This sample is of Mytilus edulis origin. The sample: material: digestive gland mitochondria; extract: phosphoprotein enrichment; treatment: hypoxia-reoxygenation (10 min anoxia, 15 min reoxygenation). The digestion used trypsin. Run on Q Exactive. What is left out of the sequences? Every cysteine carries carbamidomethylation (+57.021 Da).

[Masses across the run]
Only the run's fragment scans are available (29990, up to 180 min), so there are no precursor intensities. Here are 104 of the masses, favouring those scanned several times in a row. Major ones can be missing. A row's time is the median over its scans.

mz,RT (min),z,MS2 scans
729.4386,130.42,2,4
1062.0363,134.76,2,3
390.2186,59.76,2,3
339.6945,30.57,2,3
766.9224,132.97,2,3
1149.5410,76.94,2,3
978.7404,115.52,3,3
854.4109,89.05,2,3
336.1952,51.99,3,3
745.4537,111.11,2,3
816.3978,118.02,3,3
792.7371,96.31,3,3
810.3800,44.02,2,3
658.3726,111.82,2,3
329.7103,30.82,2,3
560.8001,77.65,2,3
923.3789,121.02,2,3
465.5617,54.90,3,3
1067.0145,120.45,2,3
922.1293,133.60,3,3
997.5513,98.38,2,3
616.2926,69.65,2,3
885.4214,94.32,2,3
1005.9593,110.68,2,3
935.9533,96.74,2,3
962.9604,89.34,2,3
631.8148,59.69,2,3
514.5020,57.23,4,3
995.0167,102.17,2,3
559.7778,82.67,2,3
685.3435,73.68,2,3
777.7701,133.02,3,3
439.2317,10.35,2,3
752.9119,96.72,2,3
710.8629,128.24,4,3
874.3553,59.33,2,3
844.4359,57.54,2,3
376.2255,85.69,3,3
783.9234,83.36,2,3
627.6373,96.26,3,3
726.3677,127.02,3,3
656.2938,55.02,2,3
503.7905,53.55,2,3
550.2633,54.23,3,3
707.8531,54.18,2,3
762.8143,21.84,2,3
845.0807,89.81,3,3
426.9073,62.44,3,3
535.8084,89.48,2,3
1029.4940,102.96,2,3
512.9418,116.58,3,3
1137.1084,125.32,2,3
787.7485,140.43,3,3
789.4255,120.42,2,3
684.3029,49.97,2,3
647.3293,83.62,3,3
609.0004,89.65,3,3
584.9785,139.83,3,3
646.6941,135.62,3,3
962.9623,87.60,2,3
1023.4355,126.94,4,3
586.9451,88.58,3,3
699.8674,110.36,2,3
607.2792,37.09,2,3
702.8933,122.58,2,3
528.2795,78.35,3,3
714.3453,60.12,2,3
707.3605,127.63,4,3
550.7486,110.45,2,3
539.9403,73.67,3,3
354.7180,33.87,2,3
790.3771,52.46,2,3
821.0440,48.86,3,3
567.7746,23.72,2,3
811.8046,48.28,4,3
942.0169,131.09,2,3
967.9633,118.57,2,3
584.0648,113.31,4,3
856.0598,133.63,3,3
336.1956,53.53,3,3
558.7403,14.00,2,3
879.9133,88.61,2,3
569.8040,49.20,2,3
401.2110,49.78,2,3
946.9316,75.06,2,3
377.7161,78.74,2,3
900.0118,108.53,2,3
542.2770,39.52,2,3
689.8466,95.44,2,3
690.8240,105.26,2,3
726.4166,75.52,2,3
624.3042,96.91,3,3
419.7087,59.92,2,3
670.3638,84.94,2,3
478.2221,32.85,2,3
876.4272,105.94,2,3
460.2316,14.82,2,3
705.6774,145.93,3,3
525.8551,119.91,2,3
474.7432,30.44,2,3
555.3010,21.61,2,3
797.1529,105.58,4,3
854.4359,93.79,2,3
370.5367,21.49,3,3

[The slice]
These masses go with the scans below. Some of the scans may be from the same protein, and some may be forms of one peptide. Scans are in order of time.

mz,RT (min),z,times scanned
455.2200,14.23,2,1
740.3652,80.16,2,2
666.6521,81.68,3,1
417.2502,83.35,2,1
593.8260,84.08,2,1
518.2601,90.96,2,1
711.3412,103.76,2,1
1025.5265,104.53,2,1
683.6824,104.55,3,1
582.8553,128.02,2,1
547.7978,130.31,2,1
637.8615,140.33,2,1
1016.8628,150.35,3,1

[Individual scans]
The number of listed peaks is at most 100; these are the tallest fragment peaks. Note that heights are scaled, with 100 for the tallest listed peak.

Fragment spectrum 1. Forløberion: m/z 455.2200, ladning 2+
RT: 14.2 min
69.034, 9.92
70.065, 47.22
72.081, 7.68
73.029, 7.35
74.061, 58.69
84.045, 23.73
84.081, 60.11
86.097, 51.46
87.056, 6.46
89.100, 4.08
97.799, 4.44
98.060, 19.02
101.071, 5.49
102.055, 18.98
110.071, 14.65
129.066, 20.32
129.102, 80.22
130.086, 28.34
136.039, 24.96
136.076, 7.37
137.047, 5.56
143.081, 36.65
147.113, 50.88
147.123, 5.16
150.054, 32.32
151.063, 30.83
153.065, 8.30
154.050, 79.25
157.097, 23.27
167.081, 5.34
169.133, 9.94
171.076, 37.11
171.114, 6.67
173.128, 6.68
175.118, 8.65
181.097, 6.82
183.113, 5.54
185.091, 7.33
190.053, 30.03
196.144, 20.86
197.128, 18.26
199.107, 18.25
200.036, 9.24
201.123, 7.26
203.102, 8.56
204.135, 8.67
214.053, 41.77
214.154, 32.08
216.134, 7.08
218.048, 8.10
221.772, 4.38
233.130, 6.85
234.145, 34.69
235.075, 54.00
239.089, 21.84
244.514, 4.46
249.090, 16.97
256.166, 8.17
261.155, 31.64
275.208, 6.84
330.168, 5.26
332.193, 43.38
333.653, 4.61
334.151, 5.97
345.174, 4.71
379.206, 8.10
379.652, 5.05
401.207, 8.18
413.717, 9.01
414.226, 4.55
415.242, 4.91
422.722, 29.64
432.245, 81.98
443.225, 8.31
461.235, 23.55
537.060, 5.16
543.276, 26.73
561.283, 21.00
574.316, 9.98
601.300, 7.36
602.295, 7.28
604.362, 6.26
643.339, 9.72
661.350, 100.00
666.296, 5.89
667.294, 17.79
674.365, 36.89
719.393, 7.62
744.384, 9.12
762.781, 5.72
Possible identities: {"TM(+15.99)SIEAGGK": 0.99}
Ions assigned: y1 (147.113), y2 (204.135), y3 (261.155), y4 (332.193), y5 (461.235), y6 (574.316), y7 (661.350), b2 (249.090), y1-H2O (129.102), y1-NH3 (130.086), y5-H2O (443.225), y7-H2O (643.339), y8-CH4SO (744.384), b2-CH4SO (185.091), a1 (74.061), internal-SIE (330.168), E-H2O immonium (84.045), K-NH3 immonium (84.081), L/I immonium (86.097), E immonium (102.055)

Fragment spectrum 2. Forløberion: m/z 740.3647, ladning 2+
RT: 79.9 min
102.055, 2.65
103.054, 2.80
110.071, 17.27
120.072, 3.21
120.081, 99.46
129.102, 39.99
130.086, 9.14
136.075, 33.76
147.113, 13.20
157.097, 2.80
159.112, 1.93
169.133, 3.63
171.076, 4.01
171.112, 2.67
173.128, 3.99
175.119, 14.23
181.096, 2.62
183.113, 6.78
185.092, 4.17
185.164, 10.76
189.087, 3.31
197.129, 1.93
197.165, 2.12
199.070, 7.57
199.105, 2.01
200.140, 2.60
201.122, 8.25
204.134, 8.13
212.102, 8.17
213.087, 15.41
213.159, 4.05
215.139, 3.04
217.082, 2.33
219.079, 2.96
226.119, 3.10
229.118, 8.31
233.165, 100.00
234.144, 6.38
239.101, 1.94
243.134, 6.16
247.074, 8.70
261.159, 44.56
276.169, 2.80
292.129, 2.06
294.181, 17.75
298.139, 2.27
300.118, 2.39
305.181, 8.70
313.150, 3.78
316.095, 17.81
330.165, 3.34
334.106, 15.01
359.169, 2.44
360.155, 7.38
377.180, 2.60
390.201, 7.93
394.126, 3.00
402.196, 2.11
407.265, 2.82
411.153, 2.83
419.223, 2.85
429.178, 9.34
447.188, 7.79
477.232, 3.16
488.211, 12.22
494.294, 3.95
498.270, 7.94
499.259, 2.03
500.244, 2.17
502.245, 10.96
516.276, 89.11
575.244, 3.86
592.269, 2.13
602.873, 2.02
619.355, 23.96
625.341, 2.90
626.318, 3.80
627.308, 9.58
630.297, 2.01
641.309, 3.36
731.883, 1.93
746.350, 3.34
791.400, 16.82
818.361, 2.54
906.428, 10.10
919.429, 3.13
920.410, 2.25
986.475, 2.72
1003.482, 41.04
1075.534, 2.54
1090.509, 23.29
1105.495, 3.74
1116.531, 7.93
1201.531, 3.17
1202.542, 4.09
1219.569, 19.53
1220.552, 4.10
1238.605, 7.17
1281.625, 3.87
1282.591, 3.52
Possible identities: {"FLESPDFQPNTGK": 0.90}
Ions assigned: y1 (147.113), y2 (204.134), y3 (305.181), y4 (419.223), y5 (516.276), y7 (791.400), y8 (906.428), y9 (1003.482), y9++ (502.245), y10 (1090.509), b2 (261.159), b3 (390.201), b4 (477.232), y1-H2O (129.102), y1-NH3 (130.086), y4-NH3 (402.196), y5-H2O (498.270), y6-H2O (626.318), y6-NH3 (627.308), a2 (233.165), internal-SP-CO (157.097), internal-SP (185.092), internal-ES-CO (189.087), internal-ES-H2O (199.070), internal-PN (212.102), internal-PD (213.087), internal-LE-CO (215.139), internal-ES (217.082), internal-QP (226.119), internal-LE (243.134), internal-SPD (300.118), internal-PNT (313.150), internal-LES (330.165), internal-PDF (360.155), internal-SPDF (447.188), internal-PDFQ (488.211), E immonium (102.055), F immonium (120.081)

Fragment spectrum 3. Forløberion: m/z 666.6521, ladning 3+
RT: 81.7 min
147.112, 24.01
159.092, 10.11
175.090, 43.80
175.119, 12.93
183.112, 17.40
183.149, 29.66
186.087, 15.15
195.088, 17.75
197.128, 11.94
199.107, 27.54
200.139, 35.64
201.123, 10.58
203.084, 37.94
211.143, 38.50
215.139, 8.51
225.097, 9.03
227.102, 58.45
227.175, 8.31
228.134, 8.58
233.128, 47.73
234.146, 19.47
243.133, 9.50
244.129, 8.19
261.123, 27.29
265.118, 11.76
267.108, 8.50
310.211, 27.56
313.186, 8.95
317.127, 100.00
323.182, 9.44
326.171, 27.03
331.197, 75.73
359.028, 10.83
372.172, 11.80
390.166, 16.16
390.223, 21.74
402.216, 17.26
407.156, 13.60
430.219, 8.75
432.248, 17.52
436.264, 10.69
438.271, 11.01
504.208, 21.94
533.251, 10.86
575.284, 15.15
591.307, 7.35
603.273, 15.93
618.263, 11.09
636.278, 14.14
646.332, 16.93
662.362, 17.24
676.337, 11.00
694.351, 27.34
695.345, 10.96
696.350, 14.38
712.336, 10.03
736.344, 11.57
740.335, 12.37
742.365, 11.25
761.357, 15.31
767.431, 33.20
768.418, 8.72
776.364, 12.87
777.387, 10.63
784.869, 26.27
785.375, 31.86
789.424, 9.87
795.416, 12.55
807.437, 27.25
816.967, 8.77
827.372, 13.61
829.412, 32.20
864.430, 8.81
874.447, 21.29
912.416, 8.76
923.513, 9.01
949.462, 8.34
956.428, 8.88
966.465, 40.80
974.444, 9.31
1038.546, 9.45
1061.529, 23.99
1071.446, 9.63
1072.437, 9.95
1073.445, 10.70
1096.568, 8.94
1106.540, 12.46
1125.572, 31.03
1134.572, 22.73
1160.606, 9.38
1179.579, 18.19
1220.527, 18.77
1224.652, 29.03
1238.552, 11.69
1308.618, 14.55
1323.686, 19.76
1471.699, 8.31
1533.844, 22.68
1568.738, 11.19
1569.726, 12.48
Possible identities: {"MANIPYENVHSFYTPSK": 0.99}
Ions assigned: y1 (147.112), y2 (234.146), y3 (331.197), y4 (432.248), y6 (742.365), y7 (829.412), y8 (966.465), y10 (1179.579), y11 (1308.618), y12 (1471.699), y12++ (736.344), y13 (1568.738), y13++ (784.869), b2 (203.084), b3 (317.127), y3-H2O (313.186), y13-NH3++ (776.364), b11-H2O (1238.552), a2 (175.090), internal-PYE (390.166), internal-YEN (407.156), internal-PYEN (504.208), internal-PYENV (603.273), internal-PYENVH (740.335), y13++ isotope (785.375)

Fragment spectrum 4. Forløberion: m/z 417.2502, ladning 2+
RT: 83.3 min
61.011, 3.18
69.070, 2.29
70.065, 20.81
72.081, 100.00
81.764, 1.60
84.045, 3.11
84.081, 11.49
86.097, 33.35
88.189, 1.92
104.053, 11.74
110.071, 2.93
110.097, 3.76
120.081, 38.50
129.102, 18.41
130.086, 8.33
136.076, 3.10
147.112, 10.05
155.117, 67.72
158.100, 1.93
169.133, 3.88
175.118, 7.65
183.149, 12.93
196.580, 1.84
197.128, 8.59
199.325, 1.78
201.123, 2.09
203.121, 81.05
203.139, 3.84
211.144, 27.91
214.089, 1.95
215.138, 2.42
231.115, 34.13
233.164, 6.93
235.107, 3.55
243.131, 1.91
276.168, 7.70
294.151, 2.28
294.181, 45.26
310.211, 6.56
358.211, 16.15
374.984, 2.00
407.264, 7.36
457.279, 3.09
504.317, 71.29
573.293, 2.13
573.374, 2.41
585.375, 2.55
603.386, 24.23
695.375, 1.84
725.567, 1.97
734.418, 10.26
Possible identities: {"VMVPLFK": 0.99}
Ions assigned: y1 (147.112), y2 (294.181), y3 (407.264), y4 (504.317), y5 (603.386), y6 (734.418), b2 (231.115), y1-H2O (129.102), y1-NH3 (130.086), y2-H2O (276.168), a2 (203.121), internal-VP-CO (169.133), internal-PL-CO (183.149), internal-VP (197.128), internal-PL (211.144), internal-VPL (310.211), internal-PLF (358.211), internal-VPLF (457.279), P immonium (70.065), V immonium (72.081), K-NH3 immonium (84.081), L/I immonium (86.097), M immonium (104.053), F immonium (120.081)

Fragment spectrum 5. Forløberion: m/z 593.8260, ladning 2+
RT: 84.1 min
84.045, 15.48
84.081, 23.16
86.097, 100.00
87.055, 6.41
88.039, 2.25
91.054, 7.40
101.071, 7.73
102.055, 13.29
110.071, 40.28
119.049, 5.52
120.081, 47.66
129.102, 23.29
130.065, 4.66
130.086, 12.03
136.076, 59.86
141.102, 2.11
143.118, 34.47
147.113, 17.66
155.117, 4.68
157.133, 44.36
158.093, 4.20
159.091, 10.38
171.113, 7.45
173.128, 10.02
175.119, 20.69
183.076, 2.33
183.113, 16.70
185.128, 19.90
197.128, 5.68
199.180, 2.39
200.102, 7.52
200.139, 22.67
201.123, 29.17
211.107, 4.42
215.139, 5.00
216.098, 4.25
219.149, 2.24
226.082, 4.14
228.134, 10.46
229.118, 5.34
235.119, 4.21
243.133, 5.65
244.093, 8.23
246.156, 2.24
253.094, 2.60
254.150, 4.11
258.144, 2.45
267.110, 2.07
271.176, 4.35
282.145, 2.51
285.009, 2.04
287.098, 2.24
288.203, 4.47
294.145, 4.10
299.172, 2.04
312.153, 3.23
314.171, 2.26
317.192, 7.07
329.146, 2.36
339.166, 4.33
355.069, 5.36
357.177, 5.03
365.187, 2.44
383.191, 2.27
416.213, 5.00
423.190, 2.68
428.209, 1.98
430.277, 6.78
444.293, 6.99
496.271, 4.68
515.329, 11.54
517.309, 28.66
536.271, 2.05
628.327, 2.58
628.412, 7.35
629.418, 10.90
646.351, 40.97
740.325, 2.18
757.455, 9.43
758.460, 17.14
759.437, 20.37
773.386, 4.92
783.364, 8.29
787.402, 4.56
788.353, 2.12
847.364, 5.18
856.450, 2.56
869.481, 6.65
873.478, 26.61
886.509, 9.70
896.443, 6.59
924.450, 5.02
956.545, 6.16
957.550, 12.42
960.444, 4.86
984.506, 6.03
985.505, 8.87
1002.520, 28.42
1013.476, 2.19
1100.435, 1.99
Possible identities: {"ALENLESLAAR": 0.99}
Ions assigned: y1 (175.119), y2 (246.156), y3 (317.192), y4 (430.277), y5 (517.309), y6 (646.351), y7 (759.437), y8 (873.478), y9 (1002.520), b2 (185.128), b3 (314.171), b4 (428.209), y1-NH3 (158.093), y8-NH3 (856.450), y9-H2O (984.506), a2 (157.133), internal-LEN-H2O (339.166), internal-LEN (357.177), E-H2O immonium (84.045), L/I immonium (86.097), N immonium (87.055), E immonium (102.055)
Probably co-isolated: EVAQELAGVIR (2+, m/z 592.84): b2 (229.118), y2 (288.203), y4 (444.293), y5 (515.329), y6 (628.412), y7 (757.455), y9 (956.545)

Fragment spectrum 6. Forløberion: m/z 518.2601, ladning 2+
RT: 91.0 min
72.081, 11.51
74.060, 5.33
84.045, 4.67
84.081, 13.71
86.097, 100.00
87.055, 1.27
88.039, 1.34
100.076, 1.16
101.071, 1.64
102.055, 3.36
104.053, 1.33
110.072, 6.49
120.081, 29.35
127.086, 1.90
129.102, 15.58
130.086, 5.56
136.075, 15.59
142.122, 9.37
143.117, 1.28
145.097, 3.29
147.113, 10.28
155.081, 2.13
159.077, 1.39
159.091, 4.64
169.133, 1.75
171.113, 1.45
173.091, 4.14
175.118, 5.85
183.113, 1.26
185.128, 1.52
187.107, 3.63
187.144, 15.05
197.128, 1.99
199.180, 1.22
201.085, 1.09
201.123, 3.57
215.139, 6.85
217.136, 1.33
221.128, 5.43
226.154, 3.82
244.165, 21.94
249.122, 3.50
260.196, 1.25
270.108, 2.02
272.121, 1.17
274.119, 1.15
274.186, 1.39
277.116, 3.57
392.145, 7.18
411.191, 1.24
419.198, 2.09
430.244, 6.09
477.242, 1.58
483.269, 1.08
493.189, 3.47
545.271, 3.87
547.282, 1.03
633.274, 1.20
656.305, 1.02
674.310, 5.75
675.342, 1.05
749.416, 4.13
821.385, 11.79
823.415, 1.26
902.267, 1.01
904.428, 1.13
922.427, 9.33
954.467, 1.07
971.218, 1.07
Possible identities: {"ITFEDWPK": 0.99}
Ions assigned: y1 (147.113), y2 (244.165), y3 (430.244), y4 (545.271), y5 (674.310), y6 (821.385), y6++ (411.191), y7 (922.427), b2 (215.139), y1-H2O (129.102), y1-NH3 (130.086), y2-H2O (226.154), y5-H2O (656.305), y7-H2O (904.428), b2-H2O (197.128), a2 (187.144), internal-TF-CO (221.128), internal-TF (249.122), internal-FE (277.116), internal-FED (392.145), internal-TFED (493.189), T immonium (74.060), E-H2O immonium (84.045), K-NH3 immonium (84.081), L/I immonium (86.097), D immonium (88.039), E immonium (102.055), F immonium (120.081), W immonium (159.091)

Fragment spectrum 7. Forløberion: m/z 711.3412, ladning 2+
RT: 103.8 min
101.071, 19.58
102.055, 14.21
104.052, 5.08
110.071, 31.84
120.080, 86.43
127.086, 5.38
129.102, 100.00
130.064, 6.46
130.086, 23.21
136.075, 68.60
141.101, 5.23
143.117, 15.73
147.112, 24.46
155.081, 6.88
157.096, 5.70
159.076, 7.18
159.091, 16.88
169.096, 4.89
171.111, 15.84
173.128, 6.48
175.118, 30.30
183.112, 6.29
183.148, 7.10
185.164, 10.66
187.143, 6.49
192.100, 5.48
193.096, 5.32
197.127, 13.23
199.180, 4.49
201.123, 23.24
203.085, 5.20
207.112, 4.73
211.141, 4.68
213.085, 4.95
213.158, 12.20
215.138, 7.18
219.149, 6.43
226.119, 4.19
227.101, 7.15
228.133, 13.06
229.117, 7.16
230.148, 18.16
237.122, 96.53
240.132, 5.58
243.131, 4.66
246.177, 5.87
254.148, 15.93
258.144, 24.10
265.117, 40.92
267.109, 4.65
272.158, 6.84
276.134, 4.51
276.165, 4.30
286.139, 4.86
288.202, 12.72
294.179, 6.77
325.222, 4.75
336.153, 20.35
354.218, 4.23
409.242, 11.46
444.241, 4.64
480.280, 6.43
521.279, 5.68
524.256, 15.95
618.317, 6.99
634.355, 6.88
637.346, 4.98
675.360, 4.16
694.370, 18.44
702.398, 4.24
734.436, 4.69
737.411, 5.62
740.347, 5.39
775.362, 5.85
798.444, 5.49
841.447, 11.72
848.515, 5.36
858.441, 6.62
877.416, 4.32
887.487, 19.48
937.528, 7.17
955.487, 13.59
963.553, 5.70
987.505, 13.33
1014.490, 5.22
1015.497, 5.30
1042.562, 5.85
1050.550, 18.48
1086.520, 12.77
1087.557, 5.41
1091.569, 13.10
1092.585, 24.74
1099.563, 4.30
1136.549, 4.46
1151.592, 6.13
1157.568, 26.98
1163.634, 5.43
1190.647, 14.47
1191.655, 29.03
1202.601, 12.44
Possible identities: {"TYAMNFGLDYVK": 0.99}
Ions assigned: y1 (147.112), y2 (246.177), y3 (409.242), y5 (637.346), y6 (694.370), y7 (841.447), y8 (955.487), y9 (1086.520), y10 (1157.568), b2 (265.117), b3 (336.153), y1-H2O (129.102), y1-NH3 (130.086), a2 (237.122), internal-GLD (286.139), M immonium (104.052), F immonium (120.080), Y immonium (136.075)

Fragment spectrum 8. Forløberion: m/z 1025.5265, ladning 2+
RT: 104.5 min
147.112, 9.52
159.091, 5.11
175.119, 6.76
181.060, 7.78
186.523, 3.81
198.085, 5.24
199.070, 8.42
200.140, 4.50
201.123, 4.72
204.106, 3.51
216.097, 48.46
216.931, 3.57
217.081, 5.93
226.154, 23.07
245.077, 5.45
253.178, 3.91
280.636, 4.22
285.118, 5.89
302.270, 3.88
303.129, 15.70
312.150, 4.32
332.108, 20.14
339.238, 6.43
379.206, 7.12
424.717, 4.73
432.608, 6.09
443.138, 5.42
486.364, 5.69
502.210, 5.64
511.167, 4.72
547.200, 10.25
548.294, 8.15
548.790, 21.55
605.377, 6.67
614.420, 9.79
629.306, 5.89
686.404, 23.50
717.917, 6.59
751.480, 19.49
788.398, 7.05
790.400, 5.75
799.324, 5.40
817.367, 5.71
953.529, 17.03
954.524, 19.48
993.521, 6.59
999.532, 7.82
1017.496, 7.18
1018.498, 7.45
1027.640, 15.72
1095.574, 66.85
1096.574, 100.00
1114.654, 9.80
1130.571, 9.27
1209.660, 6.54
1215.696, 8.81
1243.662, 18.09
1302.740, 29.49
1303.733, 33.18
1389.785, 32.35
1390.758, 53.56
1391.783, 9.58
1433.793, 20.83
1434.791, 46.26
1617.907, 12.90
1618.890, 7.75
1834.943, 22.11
Possible identities: {"SQSEDLSSTSYLHQLLLK selected as M+1": 0.99}
Ions assigned: y1 (147.112), y4 (486.364), y5 (614.420), y6 (751.480), y8 (1027.640), y9 (1114.654), y10 (1215.696), y11 (1302.740), y12 (1389.785), y14 (1617.907), b2 (216.097), b3 (303.129), b5 (547.200), b2-H2O (198.085), b2-NH3 (199.070), b3-H2O (285.118), internal-SED (332.108), internal-LHQ (379.206), y11 isotope (1303.733)

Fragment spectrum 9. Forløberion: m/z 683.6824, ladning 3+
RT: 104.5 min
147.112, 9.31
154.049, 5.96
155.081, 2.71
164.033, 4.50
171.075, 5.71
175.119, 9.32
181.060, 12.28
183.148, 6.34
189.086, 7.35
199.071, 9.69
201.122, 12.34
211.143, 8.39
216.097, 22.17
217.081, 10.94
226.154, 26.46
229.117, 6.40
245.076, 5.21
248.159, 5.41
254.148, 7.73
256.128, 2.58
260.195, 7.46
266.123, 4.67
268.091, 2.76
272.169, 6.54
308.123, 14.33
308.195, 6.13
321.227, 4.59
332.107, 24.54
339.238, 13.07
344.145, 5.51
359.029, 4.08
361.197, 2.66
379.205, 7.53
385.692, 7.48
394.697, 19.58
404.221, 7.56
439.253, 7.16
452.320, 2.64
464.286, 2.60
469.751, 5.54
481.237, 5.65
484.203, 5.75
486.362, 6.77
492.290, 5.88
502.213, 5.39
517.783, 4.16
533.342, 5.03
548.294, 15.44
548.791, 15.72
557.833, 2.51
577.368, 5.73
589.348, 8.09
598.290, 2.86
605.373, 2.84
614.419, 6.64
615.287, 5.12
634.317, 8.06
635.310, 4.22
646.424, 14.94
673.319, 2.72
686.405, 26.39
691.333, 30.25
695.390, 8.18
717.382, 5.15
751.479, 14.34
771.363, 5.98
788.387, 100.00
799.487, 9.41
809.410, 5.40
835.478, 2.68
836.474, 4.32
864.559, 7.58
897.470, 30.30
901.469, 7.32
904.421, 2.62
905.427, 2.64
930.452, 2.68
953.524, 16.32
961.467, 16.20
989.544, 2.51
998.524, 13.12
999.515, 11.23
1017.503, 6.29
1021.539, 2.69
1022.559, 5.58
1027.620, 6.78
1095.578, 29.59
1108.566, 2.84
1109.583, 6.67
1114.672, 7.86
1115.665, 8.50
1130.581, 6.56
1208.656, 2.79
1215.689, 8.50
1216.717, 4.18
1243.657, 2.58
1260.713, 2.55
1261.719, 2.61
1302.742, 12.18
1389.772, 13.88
Possible identities: {"SQSEDLSSTSYLHQLLLK": 0.90}
Ions assigned: y1 (147.112), y2 (260.195), y4 (486.362), y5 (614.419), y6 (751.479), y7 (864.559), y8 (1027.620), y9 (1114.672), y9++ (557.833), y10 (1215.689), y11 (1302.742), y12 (1389.772), y12++ (695.390), b2 (216.097), b2-NH3 (199.071)
Probably co-isolated: GTIDDIPKLPPLPGTETQR (3+, m/z 683.37): y1 (175.119), y3 (404.221), b5 (502.213), y5 (634.317), y6 (691.333), y7 (788.387), y8 (901.469), b9 (953.524), y9 (998.524), y10 (1095.578), y11 (1208.656), b12 (1260.713)

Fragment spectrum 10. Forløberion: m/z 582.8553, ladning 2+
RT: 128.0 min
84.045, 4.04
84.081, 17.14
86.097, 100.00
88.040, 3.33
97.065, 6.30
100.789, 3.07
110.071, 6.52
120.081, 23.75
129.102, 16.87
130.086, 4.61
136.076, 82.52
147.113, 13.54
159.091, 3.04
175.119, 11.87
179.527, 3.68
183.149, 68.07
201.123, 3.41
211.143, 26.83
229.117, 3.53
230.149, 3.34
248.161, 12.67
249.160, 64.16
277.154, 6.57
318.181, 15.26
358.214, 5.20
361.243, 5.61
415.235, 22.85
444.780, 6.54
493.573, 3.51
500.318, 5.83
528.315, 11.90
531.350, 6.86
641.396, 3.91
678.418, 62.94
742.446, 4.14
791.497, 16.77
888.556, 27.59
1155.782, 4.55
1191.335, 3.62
Possible identities: {"YIPIFGILTK": 0.99}
Ions assigned: y1 (147.113), y2 (248.161), y3 (361.243), y5 (531.350), y6 (678.418), y7 (791.497), y8 (888.556), y8++ (444.780), b2 (277.154), y1-H2O (129.102), y1-NH3 (130.086), y2-H2O (230.149), a2 (249.160), internal-IP-CO (183.149), internal-IP (211.143), internal-IFG (318.181), internal-PIF (358.214), internal-PIFG (415.235), internal-PIFGI (528.315), K-NH3 immonium (84.081), L/I immonium (86.097), F immonium (120.081), Y immonium (136.076)

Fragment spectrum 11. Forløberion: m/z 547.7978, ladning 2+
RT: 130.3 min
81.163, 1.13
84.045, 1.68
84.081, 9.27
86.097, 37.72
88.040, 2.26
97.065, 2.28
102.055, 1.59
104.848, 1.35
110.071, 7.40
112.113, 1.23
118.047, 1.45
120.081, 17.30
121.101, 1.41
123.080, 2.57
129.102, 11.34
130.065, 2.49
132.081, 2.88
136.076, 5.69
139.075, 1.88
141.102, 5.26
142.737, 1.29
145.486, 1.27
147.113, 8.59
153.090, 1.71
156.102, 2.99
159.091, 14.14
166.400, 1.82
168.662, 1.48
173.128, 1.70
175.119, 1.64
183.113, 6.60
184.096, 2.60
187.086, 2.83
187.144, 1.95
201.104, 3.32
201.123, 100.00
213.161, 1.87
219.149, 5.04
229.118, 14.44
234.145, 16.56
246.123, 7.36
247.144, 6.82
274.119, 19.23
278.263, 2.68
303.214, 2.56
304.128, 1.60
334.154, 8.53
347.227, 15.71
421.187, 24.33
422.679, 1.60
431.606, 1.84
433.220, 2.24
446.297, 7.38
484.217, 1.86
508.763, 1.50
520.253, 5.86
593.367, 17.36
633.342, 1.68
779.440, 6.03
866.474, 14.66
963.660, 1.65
Possible identities: {"DLSWFVISK": 0.99}
Ions assigned: y1 (147.113), y2 (234.145), y3 (347.227), y4 (446.297), y5 (593.367), y6 (779.440), y7 (866.474), b2 (229.118), y1-H2O (129.102), b4-H2O (484.217), a1 (88.040), a2 (201.123), internal-VI (213.161), internal-FV-CO (219.149), internal-SW-CO (246.123), internal-FV (247.144), internal-SW (274.119), internal-WF (334.154), internal-SWF (421.187), internal-WFV (433.220), internal-SWFV (520.253), K-NH3 immonium (84.081), L/I immonium (86.097), F immonium (120.081), W immonium (159.091)

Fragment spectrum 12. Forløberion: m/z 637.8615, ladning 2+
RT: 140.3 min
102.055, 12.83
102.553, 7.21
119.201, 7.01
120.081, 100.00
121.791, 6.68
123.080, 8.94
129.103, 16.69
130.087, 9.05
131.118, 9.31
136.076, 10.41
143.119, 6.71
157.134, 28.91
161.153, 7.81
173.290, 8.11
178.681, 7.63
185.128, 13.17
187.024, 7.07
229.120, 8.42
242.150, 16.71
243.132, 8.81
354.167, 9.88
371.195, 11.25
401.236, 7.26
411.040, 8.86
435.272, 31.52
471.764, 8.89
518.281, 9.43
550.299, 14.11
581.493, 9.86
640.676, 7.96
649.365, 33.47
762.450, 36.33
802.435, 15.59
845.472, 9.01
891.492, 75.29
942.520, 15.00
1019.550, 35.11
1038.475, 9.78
Possible identities: {"AALQELVDFLR": 0.99}
Ions assigned: y3 (435.272), y4 (550.299), y5 (649.365), y6 (762.450), y7 (891.492), y8 (1019.550), internal-AL-CO (157.134), internal-AL (185.128), internal-LQ (242.150), internal-EL (243.132), internal-LQE (371.195), E immonium (102.055), F immonium (120.081)

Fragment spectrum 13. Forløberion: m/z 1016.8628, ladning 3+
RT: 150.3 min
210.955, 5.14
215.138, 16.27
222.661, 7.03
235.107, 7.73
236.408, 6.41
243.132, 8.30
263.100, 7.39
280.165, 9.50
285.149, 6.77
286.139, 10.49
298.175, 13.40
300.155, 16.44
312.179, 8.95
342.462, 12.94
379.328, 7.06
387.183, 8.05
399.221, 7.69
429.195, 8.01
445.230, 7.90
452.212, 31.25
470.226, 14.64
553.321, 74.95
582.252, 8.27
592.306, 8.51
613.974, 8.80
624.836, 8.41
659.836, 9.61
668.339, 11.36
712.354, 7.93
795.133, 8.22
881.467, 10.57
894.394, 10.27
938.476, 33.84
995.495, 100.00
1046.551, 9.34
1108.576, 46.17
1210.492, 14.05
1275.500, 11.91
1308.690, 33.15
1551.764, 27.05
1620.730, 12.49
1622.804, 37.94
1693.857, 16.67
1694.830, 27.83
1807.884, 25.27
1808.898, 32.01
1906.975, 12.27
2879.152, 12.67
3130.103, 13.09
Possible identities: {"GDITTLEIDAIVNAANESLLGGGGVDGAIHR": 0.99}
Ions assigned: y2 (312.179), y5 (553.321), y6 (668.339), y9 (881.467), y10 (938.476), y11 (995.495), y12 (1108.576), y14 (1308.690), y16 (1551.764), y17 (1622.804), y18 (1693.857), y19 (1807.884), y20 (1906.975), b3 (286.139), b4 (387.183), b5-H2O (470.226), b7-H2O (712.354), internal-IT (215.138), internal-LE (243.132), internal-IDA (300.155), internal-DAIV (399.221), internal-EIDA (429.195), y19 isotope (1808.898)

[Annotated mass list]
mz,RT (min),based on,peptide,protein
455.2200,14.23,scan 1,TM(+15.99)SIEAGGK,E1.3.3.6 (A0A8S3Q1E4)
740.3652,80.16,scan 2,FLESPDFQPNTGK,Serine/threonine protein phosphatase 2A regulatory subunit (A0A8S3SCH9)
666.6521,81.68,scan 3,MANIPYENVHSFYTPSK,Reverse transcriptase domain-containing protein (A0A8S3QXJ2)
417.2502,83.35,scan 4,VMVPLFK,Serine/threonine protein phosphatase 2A regulatory subunit (A0A8S3SCH9)
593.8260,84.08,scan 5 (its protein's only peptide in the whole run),ALENLESLAAR,RILPL1 (A0A8S3VQL6) (rests on one peptide)
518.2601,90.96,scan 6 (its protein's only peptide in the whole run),ITFEDWPK,HPGDS (A0A8S3SDA4) (rests on one peptide)
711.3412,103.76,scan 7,TYAMNFGLDYVK,E1.3.3.6 (A0A8S3Q1E4)
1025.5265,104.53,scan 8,SQSEDLSSTSYLHQLLLK selected as M+1,E1.3.3.6 (A0A8S3Q1E4)
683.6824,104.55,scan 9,SQSEDLSSTSYLHQLLLK,E1.3.3.6 (A0A8S3Q1E4)
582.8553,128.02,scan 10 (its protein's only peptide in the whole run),YIPIFGILTK,Uncharacterized protein (A0A8S3QNZ2) (rests on one peptide)
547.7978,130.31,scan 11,DLSWFVISK,E1.3.3.6 (A0A8S3Q1E4)
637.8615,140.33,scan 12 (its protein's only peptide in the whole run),AALQELVDFLR,AADACL3_4 (A0A8S3RC00) (rests on one peptide)
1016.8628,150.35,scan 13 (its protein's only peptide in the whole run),GDITTLEIDAIVNAANESLLGGGGVDGAIHR,MACROD (A0A8S3TII8) (rests on one peptide)

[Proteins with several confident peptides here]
- Scans 1, 7, 8, 9 and 11: 4 peptides of E1.3.3.6 (MEDL_4434, A0A8S3Q1E4). These scans cover residues 50-61, 154-171 and 250-267 of its 330 residues.
- Scans 2 and 4: 2 peptides of Serine/threonine protein phosphatase 2A regulatory subunit (MEDL_28499, A0A8S3SCH9). These scans cover residues 202-214 and 381-387 of its 580 residues.